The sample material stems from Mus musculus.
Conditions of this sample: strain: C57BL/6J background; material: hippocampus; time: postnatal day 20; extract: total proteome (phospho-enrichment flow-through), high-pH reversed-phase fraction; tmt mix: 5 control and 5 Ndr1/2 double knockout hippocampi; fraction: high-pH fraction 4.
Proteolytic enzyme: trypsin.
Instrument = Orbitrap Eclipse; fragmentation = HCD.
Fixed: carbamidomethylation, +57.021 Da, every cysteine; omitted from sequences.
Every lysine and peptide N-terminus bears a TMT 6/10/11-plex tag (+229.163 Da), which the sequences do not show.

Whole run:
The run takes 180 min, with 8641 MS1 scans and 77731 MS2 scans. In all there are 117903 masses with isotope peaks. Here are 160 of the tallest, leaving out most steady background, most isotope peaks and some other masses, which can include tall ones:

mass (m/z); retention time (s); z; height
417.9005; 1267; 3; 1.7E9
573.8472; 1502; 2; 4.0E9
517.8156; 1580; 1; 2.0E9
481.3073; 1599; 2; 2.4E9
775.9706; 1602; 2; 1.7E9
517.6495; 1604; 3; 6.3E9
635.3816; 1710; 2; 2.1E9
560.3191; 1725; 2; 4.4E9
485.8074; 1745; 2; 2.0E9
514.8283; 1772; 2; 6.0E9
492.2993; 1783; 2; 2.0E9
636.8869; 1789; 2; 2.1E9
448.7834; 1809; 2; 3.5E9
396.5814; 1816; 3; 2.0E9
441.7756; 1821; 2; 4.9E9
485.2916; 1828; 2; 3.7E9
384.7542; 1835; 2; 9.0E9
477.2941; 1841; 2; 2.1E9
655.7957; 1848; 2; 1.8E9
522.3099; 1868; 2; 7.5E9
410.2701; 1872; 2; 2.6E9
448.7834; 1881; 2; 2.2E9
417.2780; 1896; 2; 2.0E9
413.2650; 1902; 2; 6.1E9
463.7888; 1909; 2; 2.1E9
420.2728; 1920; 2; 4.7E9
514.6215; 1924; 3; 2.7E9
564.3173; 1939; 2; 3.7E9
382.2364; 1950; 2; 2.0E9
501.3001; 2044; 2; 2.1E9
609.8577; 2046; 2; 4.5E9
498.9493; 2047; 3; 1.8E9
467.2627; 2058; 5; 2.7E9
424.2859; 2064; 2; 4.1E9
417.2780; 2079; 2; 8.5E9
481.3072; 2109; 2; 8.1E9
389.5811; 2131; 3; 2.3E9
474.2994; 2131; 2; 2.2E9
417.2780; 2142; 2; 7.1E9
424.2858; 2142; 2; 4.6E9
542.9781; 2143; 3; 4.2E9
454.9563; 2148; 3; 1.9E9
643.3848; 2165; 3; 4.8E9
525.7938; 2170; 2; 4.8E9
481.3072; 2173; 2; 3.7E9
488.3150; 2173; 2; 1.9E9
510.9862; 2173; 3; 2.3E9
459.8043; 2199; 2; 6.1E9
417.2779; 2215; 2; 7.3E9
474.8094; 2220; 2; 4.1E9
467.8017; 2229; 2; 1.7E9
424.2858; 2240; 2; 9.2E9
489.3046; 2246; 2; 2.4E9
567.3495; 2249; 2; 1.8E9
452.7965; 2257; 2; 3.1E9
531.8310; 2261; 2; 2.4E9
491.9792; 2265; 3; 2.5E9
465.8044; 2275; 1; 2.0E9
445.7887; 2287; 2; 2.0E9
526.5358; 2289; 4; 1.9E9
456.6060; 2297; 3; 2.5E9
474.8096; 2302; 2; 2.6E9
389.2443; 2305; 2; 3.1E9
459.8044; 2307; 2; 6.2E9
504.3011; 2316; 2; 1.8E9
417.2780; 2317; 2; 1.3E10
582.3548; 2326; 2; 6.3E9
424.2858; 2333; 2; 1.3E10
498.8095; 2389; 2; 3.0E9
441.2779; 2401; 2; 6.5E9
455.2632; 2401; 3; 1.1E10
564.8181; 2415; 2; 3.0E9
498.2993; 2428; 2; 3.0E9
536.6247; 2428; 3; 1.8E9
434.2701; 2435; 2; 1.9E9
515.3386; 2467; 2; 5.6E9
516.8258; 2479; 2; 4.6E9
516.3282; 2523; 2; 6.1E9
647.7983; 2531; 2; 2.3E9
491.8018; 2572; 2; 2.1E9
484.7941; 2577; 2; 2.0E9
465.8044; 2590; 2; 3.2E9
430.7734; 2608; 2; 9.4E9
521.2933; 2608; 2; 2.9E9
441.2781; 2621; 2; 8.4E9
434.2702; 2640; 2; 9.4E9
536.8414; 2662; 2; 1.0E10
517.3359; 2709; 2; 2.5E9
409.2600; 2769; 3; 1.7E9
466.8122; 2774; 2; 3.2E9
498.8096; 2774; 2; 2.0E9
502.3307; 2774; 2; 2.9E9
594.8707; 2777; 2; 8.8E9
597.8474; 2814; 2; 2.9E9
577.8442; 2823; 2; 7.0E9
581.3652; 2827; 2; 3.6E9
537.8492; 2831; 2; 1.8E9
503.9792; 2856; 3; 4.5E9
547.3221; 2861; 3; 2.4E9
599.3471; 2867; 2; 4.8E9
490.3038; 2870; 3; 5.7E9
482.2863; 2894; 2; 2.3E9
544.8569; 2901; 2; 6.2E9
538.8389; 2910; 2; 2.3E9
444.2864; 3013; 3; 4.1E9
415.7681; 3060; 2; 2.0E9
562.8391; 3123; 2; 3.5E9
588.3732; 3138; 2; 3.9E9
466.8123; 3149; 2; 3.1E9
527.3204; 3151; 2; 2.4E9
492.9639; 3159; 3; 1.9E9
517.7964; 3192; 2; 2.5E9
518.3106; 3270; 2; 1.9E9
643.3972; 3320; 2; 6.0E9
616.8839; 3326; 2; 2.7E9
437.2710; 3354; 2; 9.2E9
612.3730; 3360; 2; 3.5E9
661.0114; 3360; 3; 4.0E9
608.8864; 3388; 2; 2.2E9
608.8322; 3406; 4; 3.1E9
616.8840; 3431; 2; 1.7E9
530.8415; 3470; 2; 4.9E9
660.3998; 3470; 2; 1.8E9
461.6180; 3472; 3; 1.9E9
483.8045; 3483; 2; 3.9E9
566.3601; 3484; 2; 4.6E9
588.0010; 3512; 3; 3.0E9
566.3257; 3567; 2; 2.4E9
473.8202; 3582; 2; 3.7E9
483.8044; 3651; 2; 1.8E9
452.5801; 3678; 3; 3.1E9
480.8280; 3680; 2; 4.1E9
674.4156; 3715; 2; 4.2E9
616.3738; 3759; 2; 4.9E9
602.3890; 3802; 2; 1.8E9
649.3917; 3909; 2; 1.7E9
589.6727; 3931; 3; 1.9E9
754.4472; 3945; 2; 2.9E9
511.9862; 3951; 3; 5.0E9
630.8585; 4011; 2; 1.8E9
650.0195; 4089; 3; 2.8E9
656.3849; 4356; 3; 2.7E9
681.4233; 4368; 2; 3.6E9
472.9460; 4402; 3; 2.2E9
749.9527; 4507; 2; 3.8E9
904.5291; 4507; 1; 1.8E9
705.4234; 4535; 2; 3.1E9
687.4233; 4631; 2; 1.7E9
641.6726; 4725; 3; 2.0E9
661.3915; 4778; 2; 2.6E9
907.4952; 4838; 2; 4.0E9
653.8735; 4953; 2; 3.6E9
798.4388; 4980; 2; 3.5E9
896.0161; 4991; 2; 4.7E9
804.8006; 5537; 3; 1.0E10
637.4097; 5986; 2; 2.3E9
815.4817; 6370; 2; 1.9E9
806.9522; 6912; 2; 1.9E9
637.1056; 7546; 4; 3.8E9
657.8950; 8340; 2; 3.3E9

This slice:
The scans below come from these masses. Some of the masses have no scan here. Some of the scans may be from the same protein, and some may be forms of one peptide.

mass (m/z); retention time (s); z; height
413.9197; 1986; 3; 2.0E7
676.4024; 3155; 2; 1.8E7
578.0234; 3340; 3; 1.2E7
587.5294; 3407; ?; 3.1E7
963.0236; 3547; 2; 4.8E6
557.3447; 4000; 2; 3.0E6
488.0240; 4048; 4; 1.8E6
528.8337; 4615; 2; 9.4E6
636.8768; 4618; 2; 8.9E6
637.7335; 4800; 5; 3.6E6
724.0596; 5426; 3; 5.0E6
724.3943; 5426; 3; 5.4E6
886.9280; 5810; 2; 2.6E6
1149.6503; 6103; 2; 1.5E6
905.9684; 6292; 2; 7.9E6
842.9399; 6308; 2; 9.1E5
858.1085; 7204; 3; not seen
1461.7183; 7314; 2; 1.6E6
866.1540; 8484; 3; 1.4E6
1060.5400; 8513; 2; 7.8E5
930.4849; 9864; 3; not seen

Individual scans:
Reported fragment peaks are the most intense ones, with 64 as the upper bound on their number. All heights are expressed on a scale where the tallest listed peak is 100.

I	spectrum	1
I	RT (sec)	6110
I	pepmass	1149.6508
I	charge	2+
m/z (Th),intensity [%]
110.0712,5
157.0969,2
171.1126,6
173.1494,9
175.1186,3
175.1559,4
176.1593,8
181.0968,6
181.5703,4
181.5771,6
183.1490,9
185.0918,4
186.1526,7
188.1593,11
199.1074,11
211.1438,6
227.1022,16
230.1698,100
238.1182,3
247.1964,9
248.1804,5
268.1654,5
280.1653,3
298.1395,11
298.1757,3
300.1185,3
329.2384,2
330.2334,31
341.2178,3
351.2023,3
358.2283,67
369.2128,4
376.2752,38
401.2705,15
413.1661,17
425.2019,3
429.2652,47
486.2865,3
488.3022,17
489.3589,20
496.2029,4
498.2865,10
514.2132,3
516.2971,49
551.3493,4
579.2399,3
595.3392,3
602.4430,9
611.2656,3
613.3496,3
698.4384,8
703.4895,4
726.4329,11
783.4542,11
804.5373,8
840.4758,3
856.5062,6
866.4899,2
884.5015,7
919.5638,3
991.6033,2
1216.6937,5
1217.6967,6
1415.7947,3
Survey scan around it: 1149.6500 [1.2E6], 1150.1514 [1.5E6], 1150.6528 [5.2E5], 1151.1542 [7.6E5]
Interpreted peaks:
157.0969	SP-28 internal
171.1126	LG internal
181.0968	TP-18 internal
183.1490	PL-28 internal
185.0918	SP internal
199.1074	TP internal
211.1438	PL internal
227.1022	PE internal
230.1698	intact tag
268.1654	PLG internal
280.1653	SPL-18 internal
298.1395	PEA internal
298.1757	SPL internal
330.2334	a1
358.2283	b1
369.2128	ASPL internal
376.2752	y1
401.2705	a2
413.1661	PEAD internal
425.2019	PTPE internal
429.2652	b2
488.3022	a3
489.3589	y2
498.2865	b3-18
514.2132	PEADT internal
516.2971	b3
595.3392	b4-18
602.4430	y3
611.2656	PTPEAD internal
613.3496	b4
698.4384	a5
703.4895	y4
726.4329	b5
783.4542	b6
804.5373	y5
856.5062	a7
866.4899	b7-18
884.5015	b7
919.5638	y6
1216.6937	y9
1217.6967	y9 isotope
Match: QASPLGTPTPEADTTLLK
Estimated confidence: secure

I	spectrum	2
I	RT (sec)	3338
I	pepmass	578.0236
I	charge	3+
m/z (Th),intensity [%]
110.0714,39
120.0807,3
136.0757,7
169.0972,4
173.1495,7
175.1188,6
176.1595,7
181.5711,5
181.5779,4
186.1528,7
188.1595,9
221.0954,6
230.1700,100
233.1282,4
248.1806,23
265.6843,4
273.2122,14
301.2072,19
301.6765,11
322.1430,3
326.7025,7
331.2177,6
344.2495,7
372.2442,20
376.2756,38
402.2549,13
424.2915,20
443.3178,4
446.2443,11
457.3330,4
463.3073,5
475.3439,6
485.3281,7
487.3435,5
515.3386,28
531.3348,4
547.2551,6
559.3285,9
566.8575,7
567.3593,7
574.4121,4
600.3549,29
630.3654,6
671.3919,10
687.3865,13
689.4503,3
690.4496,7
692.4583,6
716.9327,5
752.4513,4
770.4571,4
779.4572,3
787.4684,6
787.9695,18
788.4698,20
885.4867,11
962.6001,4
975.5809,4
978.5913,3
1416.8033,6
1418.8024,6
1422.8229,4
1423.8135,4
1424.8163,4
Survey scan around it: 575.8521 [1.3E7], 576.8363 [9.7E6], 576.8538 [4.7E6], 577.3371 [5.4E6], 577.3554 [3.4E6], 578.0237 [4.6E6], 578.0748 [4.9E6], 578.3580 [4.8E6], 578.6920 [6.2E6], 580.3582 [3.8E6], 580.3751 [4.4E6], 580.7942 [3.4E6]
Interpreted peaks:
230.1700	intact tag
273.2122	a1
301.2072	b1
344.2495	a2
372.2442	b2
376.2756	y1
424.2915	y3^2
457.3330	a3
485.3281	b3
531.3348	y5^2
566.8575	y6^2
567.3593	y6^2 isotope
600.3549	b4
671.3919	b5
752.4513	b6-18
770.4571	b6
885.4867	b7
962.6001	y4
Match: AAIDAVDNKK
Estimated confidence: secure

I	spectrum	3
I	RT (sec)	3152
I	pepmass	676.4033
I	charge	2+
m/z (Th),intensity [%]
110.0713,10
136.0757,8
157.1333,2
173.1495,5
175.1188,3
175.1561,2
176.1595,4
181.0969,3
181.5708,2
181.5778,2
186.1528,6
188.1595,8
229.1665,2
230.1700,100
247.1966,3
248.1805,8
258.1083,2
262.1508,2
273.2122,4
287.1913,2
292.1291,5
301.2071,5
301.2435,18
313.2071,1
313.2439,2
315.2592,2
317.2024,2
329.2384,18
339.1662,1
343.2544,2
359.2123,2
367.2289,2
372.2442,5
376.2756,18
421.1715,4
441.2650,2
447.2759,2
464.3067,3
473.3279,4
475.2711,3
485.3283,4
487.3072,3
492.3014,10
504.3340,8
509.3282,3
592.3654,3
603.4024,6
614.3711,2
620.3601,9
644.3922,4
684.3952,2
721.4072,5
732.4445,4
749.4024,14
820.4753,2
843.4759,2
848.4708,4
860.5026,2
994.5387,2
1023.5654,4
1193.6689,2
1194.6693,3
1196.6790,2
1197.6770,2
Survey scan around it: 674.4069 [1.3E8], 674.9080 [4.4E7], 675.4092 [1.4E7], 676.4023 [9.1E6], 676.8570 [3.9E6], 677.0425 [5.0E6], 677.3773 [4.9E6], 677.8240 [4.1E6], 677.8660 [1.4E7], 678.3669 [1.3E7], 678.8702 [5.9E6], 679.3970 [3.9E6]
Interpreted peaks:
136.0757	imm. Y
230.1700	intact tag
301.2435	a1
329.2384	b1
376.2756	y1
421.1715	YQE internal
464.3067	a2
487.3072	y2-17
492.3014	b2
504.3340	y2
592.3654	a3
603.4024	y3
620.3601	b3
721.4072	a4
732.4445	y4
749.4024	b4
820.4753	a5
843.4759	y5-17
848.4708	b5
860.5026	y5
1023.5654	y6
Match: VYQEVQK
Estimated confidence: secure

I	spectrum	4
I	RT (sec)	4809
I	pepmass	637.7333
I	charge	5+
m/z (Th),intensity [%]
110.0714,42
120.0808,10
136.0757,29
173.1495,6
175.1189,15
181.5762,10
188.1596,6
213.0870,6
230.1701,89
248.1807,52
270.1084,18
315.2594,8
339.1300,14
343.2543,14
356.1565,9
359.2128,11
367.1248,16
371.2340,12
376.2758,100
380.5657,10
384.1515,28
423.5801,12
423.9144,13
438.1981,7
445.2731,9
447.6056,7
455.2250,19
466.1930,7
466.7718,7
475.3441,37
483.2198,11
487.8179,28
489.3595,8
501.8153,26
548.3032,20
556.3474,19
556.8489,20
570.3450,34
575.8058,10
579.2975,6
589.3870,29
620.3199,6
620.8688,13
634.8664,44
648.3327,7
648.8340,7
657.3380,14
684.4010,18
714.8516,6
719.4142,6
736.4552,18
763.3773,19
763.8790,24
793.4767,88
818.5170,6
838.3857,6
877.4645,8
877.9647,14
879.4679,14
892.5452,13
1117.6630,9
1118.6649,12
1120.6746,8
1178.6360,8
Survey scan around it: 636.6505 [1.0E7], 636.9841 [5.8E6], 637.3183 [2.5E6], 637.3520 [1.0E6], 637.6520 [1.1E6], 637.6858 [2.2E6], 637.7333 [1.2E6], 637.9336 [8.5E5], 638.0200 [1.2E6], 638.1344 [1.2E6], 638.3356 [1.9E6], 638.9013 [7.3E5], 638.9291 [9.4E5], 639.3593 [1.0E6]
Interpreted peaks: none made
Match: unknown

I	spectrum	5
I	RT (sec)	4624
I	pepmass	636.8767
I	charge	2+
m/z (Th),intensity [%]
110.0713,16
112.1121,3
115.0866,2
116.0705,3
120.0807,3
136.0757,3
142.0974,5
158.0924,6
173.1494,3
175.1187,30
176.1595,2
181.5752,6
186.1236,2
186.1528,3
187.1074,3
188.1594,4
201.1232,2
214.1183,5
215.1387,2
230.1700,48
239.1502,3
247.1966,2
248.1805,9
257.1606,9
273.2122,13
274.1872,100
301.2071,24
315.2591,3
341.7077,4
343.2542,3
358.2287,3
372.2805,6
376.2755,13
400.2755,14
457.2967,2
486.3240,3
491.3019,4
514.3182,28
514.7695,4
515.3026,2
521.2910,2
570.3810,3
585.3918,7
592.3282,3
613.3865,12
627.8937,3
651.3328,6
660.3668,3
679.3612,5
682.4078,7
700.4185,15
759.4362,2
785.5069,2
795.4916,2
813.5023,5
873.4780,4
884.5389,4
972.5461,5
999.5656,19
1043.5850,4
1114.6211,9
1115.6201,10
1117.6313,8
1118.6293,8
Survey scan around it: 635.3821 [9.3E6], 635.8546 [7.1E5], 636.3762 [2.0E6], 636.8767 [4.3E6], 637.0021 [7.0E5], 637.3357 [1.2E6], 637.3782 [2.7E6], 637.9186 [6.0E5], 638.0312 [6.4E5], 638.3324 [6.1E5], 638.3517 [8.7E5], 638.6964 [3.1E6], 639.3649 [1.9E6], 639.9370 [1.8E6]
Interpreted peaks:
158.0924	y1-17
175.1187	y1
186.1236	VN-28 internal
187.1074	VS internal
201.1232	SL internal
214.1183	VN internal
230.1700	intact tag
257.1606	y2-17
273.2122	a1
274.1872	y2
301.2071	b1
372.2805	a2
400.2755	b2
486.3240	a3
514.3182	b3
585.3918	a4
613.3865	b4
660.3668	y6
682.4078	b5-18
700.4185	b5
759.4362	y7
785.5069	a6
795.4916	b6-18
813.5023	b6
873.4780	y8
884.5389	b7
972.5461	y9
999.5656	b8
Match: AVNVSLADVR
Estimated confidence: secure

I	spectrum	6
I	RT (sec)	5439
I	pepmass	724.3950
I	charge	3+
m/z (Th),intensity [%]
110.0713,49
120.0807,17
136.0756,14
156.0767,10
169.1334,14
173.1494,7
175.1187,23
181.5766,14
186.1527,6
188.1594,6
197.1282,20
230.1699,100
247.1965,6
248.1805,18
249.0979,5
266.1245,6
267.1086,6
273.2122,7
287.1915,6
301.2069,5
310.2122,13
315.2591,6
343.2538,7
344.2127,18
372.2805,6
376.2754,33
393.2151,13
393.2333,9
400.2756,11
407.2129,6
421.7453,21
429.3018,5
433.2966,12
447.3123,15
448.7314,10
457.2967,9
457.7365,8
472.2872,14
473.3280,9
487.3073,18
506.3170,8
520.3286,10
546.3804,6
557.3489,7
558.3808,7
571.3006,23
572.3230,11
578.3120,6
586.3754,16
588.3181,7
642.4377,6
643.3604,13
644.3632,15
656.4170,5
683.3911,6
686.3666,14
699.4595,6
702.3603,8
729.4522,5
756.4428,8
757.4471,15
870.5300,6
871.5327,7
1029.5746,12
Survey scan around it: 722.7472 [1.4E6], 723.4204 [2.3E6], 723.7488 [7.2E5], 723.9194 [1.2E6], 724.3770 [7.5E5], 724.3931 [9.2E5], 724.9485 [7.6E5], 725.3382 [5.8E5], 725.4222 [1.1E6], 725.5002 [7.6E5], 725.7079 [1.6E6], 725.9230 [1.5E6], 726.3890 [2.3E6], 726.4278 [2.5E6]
Interpreted peaks:
175.1187	y1
230.1699	intact tag
287.1915	b1
372.2805	a2
400.2756	b2
421.7453	y7^2
472.2872	y4
487.3073	b3
558.3808	a4
571.3006	y10^2
586.3754	b4
699.4595	b5
1029.5746	b9
Match: GLSVLGASDPSDVRDSPLR with an M+1 precursor
Estimated confidence: secure

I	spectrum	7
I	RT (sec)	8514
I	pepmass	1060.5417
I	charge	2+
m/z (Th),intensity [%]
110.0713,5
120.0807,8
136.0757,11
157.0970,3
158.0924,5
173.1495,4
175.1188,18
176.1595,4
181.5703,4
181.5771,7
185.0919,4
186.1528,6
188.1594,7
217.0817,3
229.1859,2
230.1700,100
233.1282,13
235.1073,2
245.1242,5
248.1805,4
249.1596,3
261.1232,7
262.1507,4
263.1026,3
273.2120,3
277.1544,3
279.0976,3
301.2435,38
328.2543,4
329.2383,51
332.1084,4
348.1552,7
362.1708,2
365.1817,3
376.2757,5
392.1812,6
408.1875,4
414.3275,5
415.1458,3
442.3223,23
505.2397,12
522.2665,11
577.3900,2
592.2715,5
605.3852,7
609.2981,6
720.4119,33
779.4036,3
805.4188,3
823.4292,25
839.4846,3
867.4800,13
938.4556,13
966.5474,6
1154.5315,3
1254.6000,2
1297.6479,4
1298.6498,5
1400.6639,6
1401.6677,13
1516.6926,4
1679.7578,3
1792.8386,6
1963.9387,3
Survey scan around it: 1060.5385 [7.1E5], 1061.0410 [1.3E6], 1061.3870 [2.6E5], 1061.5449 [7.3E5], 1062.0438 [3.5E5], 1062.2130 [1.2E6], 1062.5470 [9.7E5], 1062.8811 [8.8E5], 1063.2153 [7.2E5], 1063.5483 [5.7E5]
Interpreted peaks:
120.0807	imm. F
136.0757	imm. Y
157.0970	SP-28 internal
158.0924	y1-17
175.1188	y1
185.0919	SP internal
217.0817	TD internal
230.1700	intact tag
233.1282	PY-28 internal
235.1073	DF-28 internal
245.1242	y2-17
249.1596	LY-28 internal
261.1232	PY internal
262.1507	y2
263.1026	DF internal
277.1544	LY internal
279.0976	YD internal
301.2435	a1
329.2383	b1
332.1084	TDD internal
348.1552	SPY internal
362.1708	DFV internal
392.1812	LYD internal
408.1875	y3-17
414.3275	a2
442.3223	b2
505.2397	y4-17
522.2665	y4
577.3900	a3
592.2715	y5-17
605.3852	b3
609.2981	y5
720.4119	b4
805.4188	y7-18
823.4292	y7
839.4846	a5
867.4800	b5
938.4556	y8
966.5474	b6
1154.5315	y10
1297.6479	b9
1298.6498	b9 isotope
1400.6639	y12
Match: VLYDFVTDDTISPYSR
Estimated confidence: secure

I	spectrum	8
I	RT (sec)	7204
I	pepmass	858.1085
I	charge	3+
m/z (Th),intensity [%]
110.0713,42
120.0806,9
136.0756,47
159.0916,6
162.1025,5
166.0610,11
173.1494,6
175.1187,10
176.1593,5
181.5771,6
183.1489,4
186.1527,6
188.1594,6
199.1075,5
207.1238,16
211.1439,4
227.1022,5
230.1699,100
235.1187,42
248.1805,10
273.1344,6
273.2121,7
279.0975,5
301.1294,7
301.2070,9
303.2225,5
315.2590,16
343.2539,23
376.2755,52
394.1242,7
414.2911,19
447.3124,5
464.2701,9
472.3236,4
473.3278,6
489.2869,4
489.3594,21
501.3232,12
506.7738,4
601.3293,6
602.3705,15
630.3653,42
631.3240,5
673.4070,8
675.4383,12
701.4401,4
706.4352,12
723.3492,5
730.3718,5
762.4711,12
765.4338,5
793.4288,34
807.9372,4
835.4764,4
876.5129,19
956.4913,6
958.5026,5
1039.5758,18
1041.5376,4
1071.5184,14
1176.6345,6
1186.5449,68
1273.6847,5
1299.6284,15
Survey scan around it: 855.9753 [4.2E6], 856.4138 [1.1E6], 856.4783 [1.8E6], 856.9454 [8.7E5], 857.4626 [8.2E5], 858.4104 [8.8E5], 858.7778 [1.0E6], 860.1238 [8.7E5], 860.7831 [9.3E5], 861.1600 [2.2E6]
Interpreted peaks:
110.0713	imm. H
136.0756	imm. Y
159.0916	imm. W
183.1489	LP-28 internal
207.1238	PH-28 internal
211.1439	LP internal
230.1699	intact tag
235.1187	PH internal
273.1344	HY-28 internal
279.0975	YD internal
301.1294	HY internal
315.2590	a1
343.2539	b1
376.2755	y1
394.1242	YDD internal
414.2911	b2
473.3278	a3
489.3594	y2
501.3232	b3
602.3705	a4
630.3653	b4
675.4383	y3
762.4711	y4
765.4338	a5
793.4288	b5
876.5129	y5
956.4913	b6
1039.5758	y6
1071.5184	b7
1176.6345	y7
1186.5449	b8
1273.6847	y8
1299.6284	b9
Match: IASEYYDDLPHYNSWIK
Estimated confidence: secure

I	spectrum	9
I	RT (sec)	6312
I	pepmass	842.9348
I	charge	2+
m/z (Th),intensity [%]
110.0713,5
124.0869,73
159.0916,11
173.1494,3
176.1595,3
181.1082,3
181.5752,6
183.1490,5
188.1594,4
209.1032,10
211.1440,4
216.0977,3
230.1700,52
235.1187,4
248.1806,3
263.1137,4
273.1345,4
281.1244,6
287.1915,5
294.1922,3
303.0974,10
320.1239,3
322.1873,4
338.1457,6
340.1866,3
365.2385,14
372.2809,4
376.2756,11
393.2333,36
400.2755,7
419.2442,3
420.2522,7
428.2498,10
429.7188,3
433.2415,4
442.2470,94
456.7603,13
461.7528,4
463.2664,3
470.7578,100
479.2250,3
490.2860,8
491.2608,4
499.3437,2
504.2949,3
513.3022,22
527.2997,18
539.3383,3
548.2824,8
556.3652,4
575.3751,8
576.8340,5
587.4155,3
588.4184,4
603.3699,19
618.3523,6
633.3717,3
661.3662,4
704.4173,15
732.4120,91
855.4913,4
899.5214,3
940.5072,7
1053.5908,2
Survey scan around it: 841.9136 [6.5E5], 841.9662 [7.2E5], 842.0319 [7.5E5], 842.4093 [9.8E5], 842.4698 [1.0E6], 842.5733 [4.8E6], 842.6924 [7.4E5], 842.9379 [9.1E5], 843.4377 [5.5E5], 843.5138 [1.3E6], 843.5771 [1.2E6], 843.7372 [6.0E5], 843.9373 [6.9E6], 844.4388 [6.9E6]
Interpreted peaks: none made
Match: not identified

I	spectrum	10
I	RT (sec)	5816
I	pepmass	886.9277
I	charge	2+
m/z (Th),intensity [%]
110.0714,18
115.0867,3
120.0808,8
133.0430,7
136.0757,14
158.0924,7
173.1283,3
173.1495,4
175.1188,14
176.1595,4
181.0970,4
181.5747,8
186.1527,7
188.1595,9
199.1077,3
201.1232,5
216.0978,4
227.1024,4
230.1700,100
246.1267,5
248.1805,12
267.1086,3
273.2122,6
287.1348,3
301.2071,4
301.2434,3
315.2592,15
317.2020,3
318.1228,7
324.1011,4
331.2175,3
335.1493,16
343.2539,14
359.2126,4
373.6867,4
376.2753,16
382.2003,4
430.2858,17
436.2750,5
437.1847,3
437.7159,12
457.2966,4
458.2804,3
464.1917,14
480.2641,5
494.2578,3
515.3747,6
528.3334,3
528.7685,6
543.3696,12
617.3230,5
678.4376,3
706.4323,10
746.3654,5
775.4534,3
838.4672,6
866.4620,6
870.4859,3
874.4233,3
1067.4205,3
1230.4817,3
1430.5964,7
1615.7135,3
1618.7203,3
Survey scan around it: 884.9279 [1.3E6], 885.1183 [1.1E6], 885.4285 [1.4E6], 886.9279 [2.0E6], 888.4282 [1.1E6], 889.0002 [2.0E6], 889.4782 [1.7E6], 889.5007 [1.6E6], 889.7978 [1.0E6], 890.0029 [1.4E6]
Interpreted peaks:
133.0430	imm. C(cam)
136.0757	imm. Y
158.0924	y1-17
175.1188	y1
230.1700	intact tag
315.2592	a1
318.1228	y2-17
335.1493	y2
343.2539	b1
430.2858	b2
437.1847	LYC internal
464.1917	y3
515.3747	a3
543.3696	b3
678.4376	a4
706.4323	b4
838.4672	a5
866.4620	b5
1067.4205	y8
1230.4817	y9
1430.5964	y11
Match: ISLYCLSQDECR
Estimated confidence: secure

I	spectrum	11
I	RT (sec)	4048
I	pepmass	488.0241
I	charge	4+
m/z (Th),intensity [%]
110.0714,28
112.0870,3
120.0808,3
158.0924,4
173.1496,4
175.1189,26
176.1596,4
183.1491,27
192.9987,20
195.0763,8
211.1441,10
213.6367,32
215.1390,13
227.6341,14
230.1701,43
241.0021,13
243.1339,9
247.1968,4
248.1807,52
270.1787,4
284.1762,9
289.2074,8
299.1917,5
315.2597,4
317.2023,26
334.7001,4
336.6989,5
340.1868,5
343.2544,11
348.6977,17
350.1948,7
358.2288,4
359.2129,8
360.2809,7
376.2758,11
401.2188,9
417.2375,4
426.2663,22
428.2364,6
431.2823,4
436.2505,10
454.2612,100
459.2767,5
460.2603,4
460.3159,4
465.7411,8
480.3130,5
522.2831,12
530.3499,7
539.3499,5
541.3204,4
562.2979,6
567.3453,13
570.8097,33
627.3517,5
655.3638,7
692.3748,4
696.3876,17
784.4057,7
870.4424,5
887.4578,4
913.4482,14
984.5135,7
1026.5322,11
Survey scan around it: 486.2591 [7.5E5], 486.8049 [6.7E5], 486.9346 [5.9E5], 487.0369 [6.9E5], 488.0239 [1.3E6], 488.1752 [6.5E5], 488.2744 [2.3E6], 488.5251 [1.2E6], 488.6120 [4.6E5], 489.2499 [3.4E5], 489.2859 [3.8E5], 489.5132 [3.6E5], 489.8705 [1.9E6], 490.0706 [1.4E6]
Interpreted peaks:
110.0714	imm. H
112.0870	imm. R-17
158.0924	y1-17
175.1189	y1
183.1491	LP-28 internal
211.1441	LP internal
215.1390	LE-28 internal
227.6341	b2^2
230.1701	intact tag
243.1339	LE internal
284.1762	b3^2
289.2074	a1
317.2023	b1
336.6989	y5^2
340.1868	ELP internal
348.6977	b4^2
401.2188	y6^2
426.2663	a2
428.2364	y3-17
436.2505	b2-18
454.2612	b2
465.7411	y7^2
522.2831	y8^2
539.3499	a3
541.3204	y4-17
562.2979	y9-17^2
567.3453	b3
570.8097	y9^2
627.3517	y10^2
655.3638	y5-17
696.3876	b4
784.4057	y6-17
913.4482	y7-17
1026.5322	y8-17
Match: SHLELPLEENLNRR
Estimated confidence: secure

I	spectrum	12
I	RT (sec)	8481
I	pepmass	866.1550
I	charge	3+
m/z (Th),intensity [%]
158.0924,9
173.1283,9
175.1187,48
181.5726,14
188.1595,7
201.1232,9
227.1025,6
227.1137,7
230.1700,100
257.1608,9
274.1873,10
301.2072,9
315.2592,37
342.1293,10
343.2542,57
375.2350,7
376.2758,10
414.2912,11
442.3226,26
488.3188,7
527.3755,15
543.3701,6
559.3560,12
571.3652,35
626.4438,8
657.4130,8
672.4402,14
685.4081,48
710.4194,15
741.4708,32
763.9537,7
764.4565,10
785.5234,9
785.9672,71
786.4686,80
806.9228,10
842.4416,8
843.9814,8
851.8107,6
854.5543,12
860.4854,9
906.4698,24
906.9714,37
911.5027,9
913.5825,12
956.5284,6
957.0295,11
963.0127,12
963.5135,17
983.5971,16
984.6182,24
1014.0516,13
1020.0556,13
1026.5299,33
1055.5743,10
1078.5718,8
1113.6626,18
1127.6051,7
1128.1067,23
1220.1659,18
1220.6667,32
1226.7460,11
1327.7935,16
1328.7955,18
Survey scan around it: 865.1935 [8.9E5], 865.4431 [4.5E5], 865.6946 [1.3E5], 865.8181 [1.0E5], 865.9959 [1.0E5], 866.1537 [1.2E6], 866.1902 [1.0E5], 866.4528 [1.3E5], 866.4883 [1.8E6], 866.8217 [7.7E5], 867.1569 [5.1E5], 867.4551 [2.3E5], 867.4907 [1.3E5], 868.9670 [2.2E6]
Interpreted peaks:
158.0924	y1-17
173.1283	TV-28 internal
175.1187	y1
201.1232	TV internal
227.1025	PE internal
230.1700	intact tag
257.1608	y2-17
274.1873	y2
315.2592	a1
342.1293	PED internal
343.2542	b1
375.2350	y3
442.3226	b2
488.3188	y4
543.3701	a3
559.3560	y5
571.3652	b3
657.4130	a4
672.4402	y6
685.4081	b4
764.4565	b5-18
785.5234	y7
785.9672	y14^2
786.4686	y14^2 isotope
806.9228	b12^2
842.4416	b13^2
860.4854	precursor-17^3
906.4698	b14^2
906.9714	b14^2 isotope
911.5027	b6
913.5825	y8
956.5284	y17^2
957.0295	y17^2 isotope
963.0127	b15^2
963.5135	b15^2 isotope
984.6182	y9
1026.5299	b7
1113.6626	y10
1127.6051	y20^2
1226.7460	y11
1327.7935	y12
1328.7955	y12 isotope
Match: IVENPEDSRTLEAQIIALTVR
Estimated confidence: secure

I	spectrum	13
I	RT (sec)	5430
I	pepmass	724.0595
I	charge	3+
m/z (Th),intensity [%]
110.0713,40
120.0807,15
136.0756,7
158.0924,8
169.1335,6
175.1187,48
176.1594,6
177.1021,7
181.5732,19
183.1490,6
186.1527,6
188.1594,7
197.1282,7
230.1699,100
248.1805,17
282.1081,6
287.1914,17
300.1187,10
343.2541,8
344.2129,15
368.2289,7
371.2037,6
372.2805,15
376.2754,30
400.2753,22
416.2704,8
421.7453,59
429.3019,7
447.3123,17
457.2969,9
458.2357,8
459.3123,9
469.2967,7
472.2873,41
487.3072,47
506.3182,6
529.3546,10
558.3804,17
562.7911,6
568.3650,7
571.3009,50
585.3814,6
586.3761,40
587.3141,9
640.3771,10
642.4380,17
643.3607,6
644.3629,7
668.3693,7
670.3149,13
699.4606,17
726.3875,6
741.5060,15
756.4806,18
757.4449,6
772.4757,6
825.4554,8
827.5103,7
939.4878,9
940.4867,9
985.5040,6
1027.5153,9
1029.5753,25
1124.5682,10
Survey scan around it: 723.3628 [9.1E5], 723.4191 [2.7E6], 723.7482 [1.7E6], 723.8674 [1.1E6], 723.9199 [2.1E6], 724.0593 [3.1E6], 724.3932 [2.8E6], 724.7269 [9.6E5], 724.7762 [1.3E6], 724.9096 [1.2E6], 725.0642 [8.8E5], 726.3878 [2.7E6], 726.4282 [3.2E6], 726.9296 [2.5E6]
Interpreted peaks:
158.0924	y1-17
175.1187	y1
230.1699	intact tag
282.1081	SDP-18 internal
287.1914	b1
300.1187	SDP internal
368.2289	y3-17
371.2037	DVR internal
372.2805	a2
400.2753	b2
421.7453	y7^2
458.2357	SDVR internal
459.3123	a3
469.2967	b3-18
472.2873	y4
487.3072	b3
558.3804	a4
562.7911	y10-17^2
568.3650	b4-18
571.3009	y10^2
586.3761	b4
587.3141	y5
670.3149	PSDVRD internal
699.4606	b5
726.3875	y6-17
756.4806	b6
825.4554	y7-17
827.5103	b7
940.4867	y8-17
1027.5153	y9-17
1029.5753	b9
1124.5682	y10-17
Match: GLSVLGASDPSDVRDSPLR
Estimated confidence: secure

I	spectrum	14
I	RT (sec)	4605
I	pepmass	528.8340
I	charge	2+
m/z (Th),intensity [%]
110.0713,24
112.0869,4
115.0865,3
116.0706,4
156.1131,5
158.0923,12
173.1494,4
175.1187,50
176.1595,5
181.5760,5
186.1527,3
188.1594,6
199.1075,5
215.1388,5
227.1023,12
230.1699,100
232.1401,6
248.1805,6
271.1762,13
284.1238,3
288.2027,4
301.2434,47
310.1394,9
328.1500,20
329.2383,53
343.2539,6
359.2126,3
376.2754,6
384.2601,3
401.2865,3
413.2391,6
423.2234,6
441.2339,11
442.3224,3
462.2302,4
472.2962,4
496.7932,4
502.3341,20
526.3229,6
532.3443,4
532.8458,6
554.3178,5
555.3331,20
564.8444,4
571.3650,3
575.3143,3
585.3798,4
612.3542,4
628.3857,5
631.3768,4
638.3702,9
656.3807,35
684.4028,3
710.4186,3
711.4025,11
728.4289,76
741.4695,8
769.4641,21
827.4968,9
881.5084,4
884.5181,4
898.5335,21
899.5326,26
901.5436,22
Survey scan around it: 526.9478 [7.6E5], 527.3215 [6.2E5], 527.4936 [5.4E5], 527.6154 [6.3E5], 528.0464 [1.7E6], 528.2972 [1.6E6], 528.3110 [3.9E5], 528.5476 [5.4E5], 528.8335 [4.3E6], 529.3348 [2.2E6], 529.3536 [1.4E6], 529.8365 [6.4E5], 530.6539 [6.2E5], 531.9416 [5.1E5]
Interpreted peaks:
112.0869	imm. R-17
158.0923	y1-17
175.1187	y1
199.1075	PE-28 internal
215.1388	TL internal
227.1023	PE internal
230.1699	intact tag
271.1762	y2-17
288.2027	y2
301.2434	a1
310.1394	PET-18 internal
328.1500	PET internal
329.2383	b1
384.2601	y3-17
401.2865	y3
441.2339	PETL internal
502.3341	y4
554.3178	PETLL internal
555.3331	b3
628.3857	a4
631.3768	y5
638.3702	b4-18
656.3807	b4
710.4186	y6-18
711.4025	y6-17
728.4289	y6
741.4695	a5
769.4641	b5
Match: VPETLLR
Estimated confidence: secure

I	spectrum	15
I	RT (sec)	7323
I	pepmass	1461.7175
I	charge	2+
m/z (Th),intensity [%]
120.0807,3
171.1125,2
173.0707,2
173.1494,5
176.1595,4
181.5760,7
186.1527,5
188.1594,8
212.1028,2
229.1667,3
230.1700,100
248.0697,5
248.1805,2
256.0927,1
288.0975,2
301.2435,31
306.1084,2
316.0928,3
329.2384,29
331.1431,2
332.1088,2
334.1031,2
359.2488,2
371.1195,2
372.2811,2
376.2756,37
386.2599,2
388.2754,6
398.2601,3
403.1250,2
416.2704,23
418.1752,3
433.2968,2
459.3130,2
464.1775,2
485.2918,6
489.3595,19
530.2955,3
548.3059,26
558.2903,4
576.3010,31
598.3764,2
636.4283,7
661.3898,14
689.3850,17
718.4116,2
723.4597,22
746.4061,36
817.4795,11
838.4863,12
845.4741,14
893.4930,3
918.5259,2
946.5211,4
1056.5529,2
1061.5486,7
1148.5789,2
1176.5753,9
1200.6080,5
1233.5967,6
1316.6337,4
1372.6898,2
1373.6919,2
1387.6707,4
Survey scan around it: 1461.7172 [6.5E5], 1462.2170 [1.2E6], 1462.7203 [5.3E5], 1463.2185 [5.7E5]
Interpreted peaks:
120.0807	imm. F
230.1700	intact tag
301.2435	a1
329.2384	b1
359.2488	y1-17
376.2756	y1
388.2754	a2
398.2601	b2-18
416.2704	b2
489.3595	y2
Match: VSLDPSPNFDCHM[+15.9949]SRNM[+15.9949]PSLK
Estimated confidence: uncertain

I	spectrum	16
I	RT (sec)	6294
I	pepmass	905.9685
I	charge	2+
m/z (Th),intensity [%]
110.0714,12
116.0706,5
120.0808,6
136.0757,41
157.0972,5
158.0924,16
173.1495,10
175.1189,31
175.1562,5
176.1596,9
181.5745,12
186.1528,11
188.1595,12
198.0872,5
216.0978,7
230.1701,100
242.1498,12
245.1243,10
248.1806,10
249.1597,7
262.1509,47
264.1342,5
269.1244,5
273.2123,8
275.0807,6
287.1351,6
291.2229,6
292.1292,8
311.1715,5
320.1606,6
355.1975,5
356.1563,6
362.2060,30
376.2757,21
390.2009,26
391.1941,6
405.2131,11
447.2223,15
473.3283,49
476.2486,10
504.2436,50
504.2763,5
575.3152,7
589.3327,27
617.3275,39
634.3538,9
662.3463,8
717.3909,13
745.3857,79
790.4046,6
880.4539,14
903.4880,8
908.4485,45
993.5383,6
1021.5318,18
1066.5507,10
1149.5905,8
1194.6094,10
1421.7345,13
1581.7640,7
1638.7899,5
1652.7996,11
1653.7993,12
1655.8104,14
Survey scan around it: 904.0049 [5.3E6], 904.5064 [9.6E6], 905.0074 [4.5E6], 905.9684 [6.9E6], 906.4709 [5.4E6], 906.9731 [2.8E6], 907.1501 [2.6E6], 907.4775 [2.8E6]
Interpreted peaks:
136.0757	imm. Y
158.0924	y1-17
175.1189	y1
198.0872	QS-18 internal
216.0978	QS internal
230.1701	intact tag
242.1498	IQ internal
245.1243	y2-17
262.1509	y2
264.1342	QY-28 internal
269.1244	QSA-18 internal
287.1351	QSA internal
292.1292	QY internal
362.2060	a1
390.2009	b1
391.1941	y3
405.2131	IQY internal
447.2223	b2
476.2486	a3
504.2436	b3
504.2763	y4
575.3152	y5
589.3327	a4
617.3275	b4
662.3463	y6
717.3909	a5
745.3857	b5
790.4046	y7
880.4539	a6
903.4880	y8
908.4485	b6
993.5383	a7
1021.5318	b7
1066.5507	y9
1149.5905	b8
1194.6094	y10
1421.7345	y13
Match: CGGIQYLQSAIESR
Estimated confidence: secure

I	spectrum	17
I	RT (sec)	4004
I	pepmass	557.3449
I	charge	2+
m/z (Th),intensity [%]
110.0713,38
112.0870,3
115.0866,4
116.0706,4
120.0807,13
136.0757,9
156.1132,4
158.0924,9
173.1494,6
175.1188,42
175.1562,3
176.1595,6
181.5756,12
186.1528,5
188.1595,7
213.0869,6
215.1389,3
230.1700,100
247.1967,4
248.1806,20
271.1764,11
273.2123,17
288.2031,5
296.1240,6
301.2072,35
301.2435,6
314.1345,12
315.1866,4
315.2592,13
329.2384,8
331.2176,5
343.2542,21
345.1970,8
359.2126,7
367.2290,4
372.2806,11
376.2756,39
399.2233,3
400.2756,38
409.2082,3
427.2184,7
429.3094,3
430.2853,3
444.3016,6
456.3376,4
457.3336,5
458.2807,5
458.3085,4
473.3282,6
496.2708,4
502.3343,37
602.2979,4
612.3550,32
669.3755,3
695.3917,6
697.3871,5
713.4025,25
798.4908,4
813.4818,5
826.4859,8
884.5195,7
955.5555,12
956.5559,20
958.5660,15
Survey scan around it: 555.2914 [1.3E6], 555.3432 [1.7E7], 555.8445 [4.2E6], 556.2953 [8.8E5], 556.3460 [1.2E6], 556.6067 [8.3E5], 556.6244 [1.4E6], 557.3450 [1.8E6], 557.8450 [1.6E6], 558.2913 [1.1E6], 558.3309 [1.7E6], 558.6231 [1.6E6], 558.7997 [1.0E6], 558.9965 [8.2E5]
Interpreted peaks:
112.0870	imm. R-17
158.0924	y1-17
175.1188	y1
230.1700	intact tag
271.1764	y2-17
273.2123	a1
288.2031	y2
296.1240	PDT-18 internal
301.2072	b1
314.1345	PDT internal
372.2806	a2
400.2756	b2
427.2184	PDTI internal
502.3343	y4
612.3550	b4
695.3917	b5-18
697.3871	y6-17
713.4025	b5
798.4908	a6
813.4818	y7
826.4859	b6
Match: AVPDTIIR
Estimated confidence: secure

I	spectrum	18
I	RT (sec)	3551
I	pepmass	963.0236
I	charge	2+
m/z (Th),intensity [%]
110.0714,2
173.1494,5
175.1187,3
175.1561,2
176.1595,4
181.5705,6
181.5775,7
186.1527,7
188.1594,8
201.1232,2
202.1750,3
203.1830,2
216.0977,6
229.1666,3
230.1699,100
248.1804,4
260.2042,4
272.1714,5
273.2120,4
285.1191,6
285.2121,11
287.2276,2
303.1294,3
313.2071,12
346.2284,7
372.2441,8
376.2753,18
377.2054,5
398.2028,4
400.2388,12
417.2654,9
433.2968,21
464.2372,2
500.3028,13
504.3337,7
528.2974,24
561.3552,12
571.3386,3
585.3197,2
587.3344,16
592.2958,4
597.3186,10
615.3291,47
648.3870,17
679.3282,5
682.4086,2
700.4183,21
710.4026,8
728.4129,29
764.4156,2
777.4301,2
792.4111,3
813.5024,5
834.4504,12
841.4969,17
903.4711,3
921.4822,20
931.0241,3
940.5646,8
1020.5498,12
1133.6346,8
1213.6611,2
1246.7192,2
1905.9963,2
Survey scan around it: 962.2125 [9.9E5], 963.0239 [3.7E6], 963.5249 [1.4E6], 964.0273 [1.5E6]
Interpreted peaks:
216.0977	SGA internal
230.1699	intact tag
285.1191	SQS-18 internal
303.1294	SQS internal
376.2753	y1
377.2054	b1
400.2388	b2-64
433.2968	y2
464.2372	b2
504.3337	y3
528.2974	b3-64
561.3552	y4
592.2958	b3
615.3291	b4-64
648.3870	y5
679.3282	b4
728.4129	b5-64
764.4156	a5
777.4301	y6
792.4111	b5
834.4504	y7
841.4969	b6-64
903.4711	y8-18
921.4822	y8
931.0241	precursor-64^2
940.5646	b7-64
1020.5498	y9
1133.6346	y10
1213.6611	b10-64
1246.7192	y11
Match: M[+15.9949]SQSIIVSGESGAGK
Estimated confidence: secure

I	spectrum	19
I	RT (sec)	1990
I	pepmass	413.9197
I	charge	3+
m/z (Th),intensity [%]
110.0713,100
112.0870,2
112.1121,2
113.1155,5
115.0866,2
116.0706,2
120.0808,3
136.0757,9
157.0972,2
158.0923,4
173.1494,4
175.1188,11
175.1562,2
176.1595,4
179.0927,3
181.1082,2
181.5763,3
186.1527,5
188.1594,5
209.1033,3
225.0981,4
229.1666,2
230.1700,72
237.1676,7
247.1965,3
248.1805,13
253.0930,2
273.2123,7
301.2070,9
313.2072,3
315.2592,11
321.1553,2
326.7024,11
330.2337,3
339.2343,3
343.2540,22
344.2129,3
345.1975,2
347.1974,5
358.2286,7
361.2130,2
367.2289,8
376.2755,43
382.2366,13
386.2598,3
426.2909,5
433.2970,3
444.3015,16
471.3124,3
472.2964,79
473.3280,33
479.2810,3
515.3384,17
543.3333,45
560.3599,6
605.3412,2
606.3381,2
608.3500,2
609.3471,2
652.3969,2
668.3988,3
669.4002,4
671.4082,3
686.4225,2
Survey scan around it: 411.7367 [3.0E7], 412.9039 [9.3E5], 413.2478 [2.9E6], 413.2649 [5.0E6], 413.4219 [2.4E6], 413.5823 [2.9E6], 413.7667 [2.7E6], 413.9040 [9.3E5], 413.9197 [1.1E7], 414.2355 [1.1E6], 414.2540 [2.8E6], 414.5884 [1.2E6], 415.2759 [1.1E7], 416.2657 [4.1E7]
Interpreted peaks:
110.0713	imm. H
181.1082	AH-28 internal
209.1033	AH internal
225.0981	HS internal
230.1700	intact tag
237.1676	y2^2
315.2592	a1
343.2540	b1
376.2755	y1
444.3015	a2
472.2964	b2
473.3280	y2
515.3384	a3
543.3333	b3
560.3599	y3
Match: LEAHSPK
Estimated confidence: probable

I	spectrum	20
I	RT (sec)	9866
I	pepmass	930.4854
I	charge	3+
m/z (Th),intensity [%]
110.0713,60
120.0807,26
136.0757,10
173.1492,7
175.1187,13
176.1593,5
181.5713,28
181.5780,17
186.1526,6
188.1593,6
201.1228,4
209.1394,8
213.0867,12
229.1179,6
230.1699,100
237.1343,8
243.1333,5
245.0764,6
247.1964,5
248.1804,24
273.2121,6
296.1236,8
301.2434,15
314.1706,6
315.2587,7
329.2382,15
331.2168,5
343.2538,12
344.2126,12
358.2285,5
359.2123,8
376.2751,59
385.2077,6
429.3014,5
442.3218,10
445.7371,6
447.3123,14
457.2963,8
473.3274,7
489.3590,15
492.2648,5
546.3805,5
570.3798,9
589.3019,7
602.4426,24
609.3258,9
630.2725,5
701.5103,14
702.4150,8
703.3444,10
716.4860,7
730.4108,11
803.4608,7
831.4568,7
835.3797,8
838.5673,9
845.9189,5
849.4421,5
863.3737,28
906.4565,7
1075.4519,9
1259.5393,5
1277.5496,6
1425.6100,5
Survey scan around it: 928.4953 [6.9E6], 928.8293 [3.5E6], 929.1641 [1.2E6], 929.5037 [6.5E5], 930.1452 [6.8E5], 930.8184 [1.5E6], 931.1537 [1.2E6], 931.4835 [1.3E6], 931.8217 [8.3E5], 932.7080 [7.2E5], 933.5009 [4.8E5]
Interpreted peaks:
110.0713	imm. H
120.0807	imm. F
230.1699	intact tag
331.2168	a1
359.2123	b1
376.2751	y1
489.3590	y2
589.3019	b3
602.4426	y3
701.5103	y4
703.3444	b5
835.3797	a6
838.5673	y5
863.3737	b6
1075.4519	b8
1259.5393	b10-18
1277.5496	b10
Match: ETEGGCPDTTFIEDAVHVLLK
Estimated confidence: secure

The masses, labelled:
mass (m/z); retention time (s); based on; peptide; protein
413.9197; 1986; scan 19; LEAHSPK; Plekha5
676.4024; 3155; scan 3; VYQEVQK; Mrps15
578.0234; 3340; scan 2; AAIDAVDNKK; Ankib1
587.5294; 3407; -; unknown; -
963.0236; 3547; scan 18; M[+15.9949]SQSIIVSGESGAGK; Myo6
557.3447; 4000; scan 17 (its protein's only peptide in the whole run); AVPDTIIR; Lrp11 (rests on one peptide)
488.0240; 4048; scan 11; SHLELPLEENLNRR; Ccdc124
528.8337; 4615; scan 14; VPETLLR; Rem2
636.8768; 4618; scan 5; AVNVSLADVR; Plekha5
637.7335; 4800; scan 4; unknown; -
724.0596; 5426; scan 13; GLSVLGASDPSDVRDSPLR; Plekha5
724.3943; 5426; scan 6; GLSVLGASDPSDVRDSPLR with an M+1 precursor; Plekha5
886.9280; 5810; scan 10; ISLYCLSQDECR; Plekha5
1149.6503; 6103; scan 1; QASPLGTPTPEADTTLLK; Rem2
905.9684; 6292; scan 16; CGGIQYLQSAIESR; Myo6
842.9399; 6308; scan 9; unknown; -
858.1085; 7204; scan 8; IASEYYDDLPHYNSWIK; Degs1
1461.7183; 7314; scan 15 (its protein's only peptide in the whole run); VSLDPSPNFDCHM[+15.9949]SRNM[+15.9949]PSLK (only a guess); Tex15 (or a close relative), if the peptide is right (rests on one peptide)
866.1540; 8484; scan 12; IVENPEDSRTLEAQIIALTVR; Mrps15
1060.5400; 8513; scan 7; VLYDFVTDDTISPYSR; Degs1
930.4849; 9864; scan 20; ETEGGCPDTTFIEDAVHVLLK; Ankib1

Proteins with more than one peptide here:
- Scans 1 and 14: 2 peptides of GTP-binding protein REM 2 (Rem2, Q8VEL9). These scans cover residues 25-42 and 207-213 of its 341 residues.
- Scans 2 and 20: 2 peptides of Ankyrin repeat and IBR domain-containing protein 1 (Ankib1, Q6ZPS6). These scans cover residues 137-146 and 636-656 of its 1085 residues.
- Scans 3 and 12: 2 peptides of Small ribosomal subunit protein uS15m (Mrps15, Q9DC71). These scans cover residues 116-136 and 214-220 of its 258 residues.
- Scans 5, 6, 10, 13 and 19: 4 peptides of Pleckstrin homology domain containing, family A member 5 (Plekha5, E9Q6H8). These scans cover residues 385-394, 655-661, 714-725 and 1088-1106 of its 1269 residues.
- Scans 7 and 8: 2 peptides of Sphingolipid delta(4)-desaturase DES1 (Degs1, O09005). These scans cover residues 279-311 of its 323 residues.
- Scans 16 and 18: 2 peptides of Unconventional myosin-VI (Myo6, Q64331). These scans cover residues 143-157 and 1233-1246 of its 1262 residues.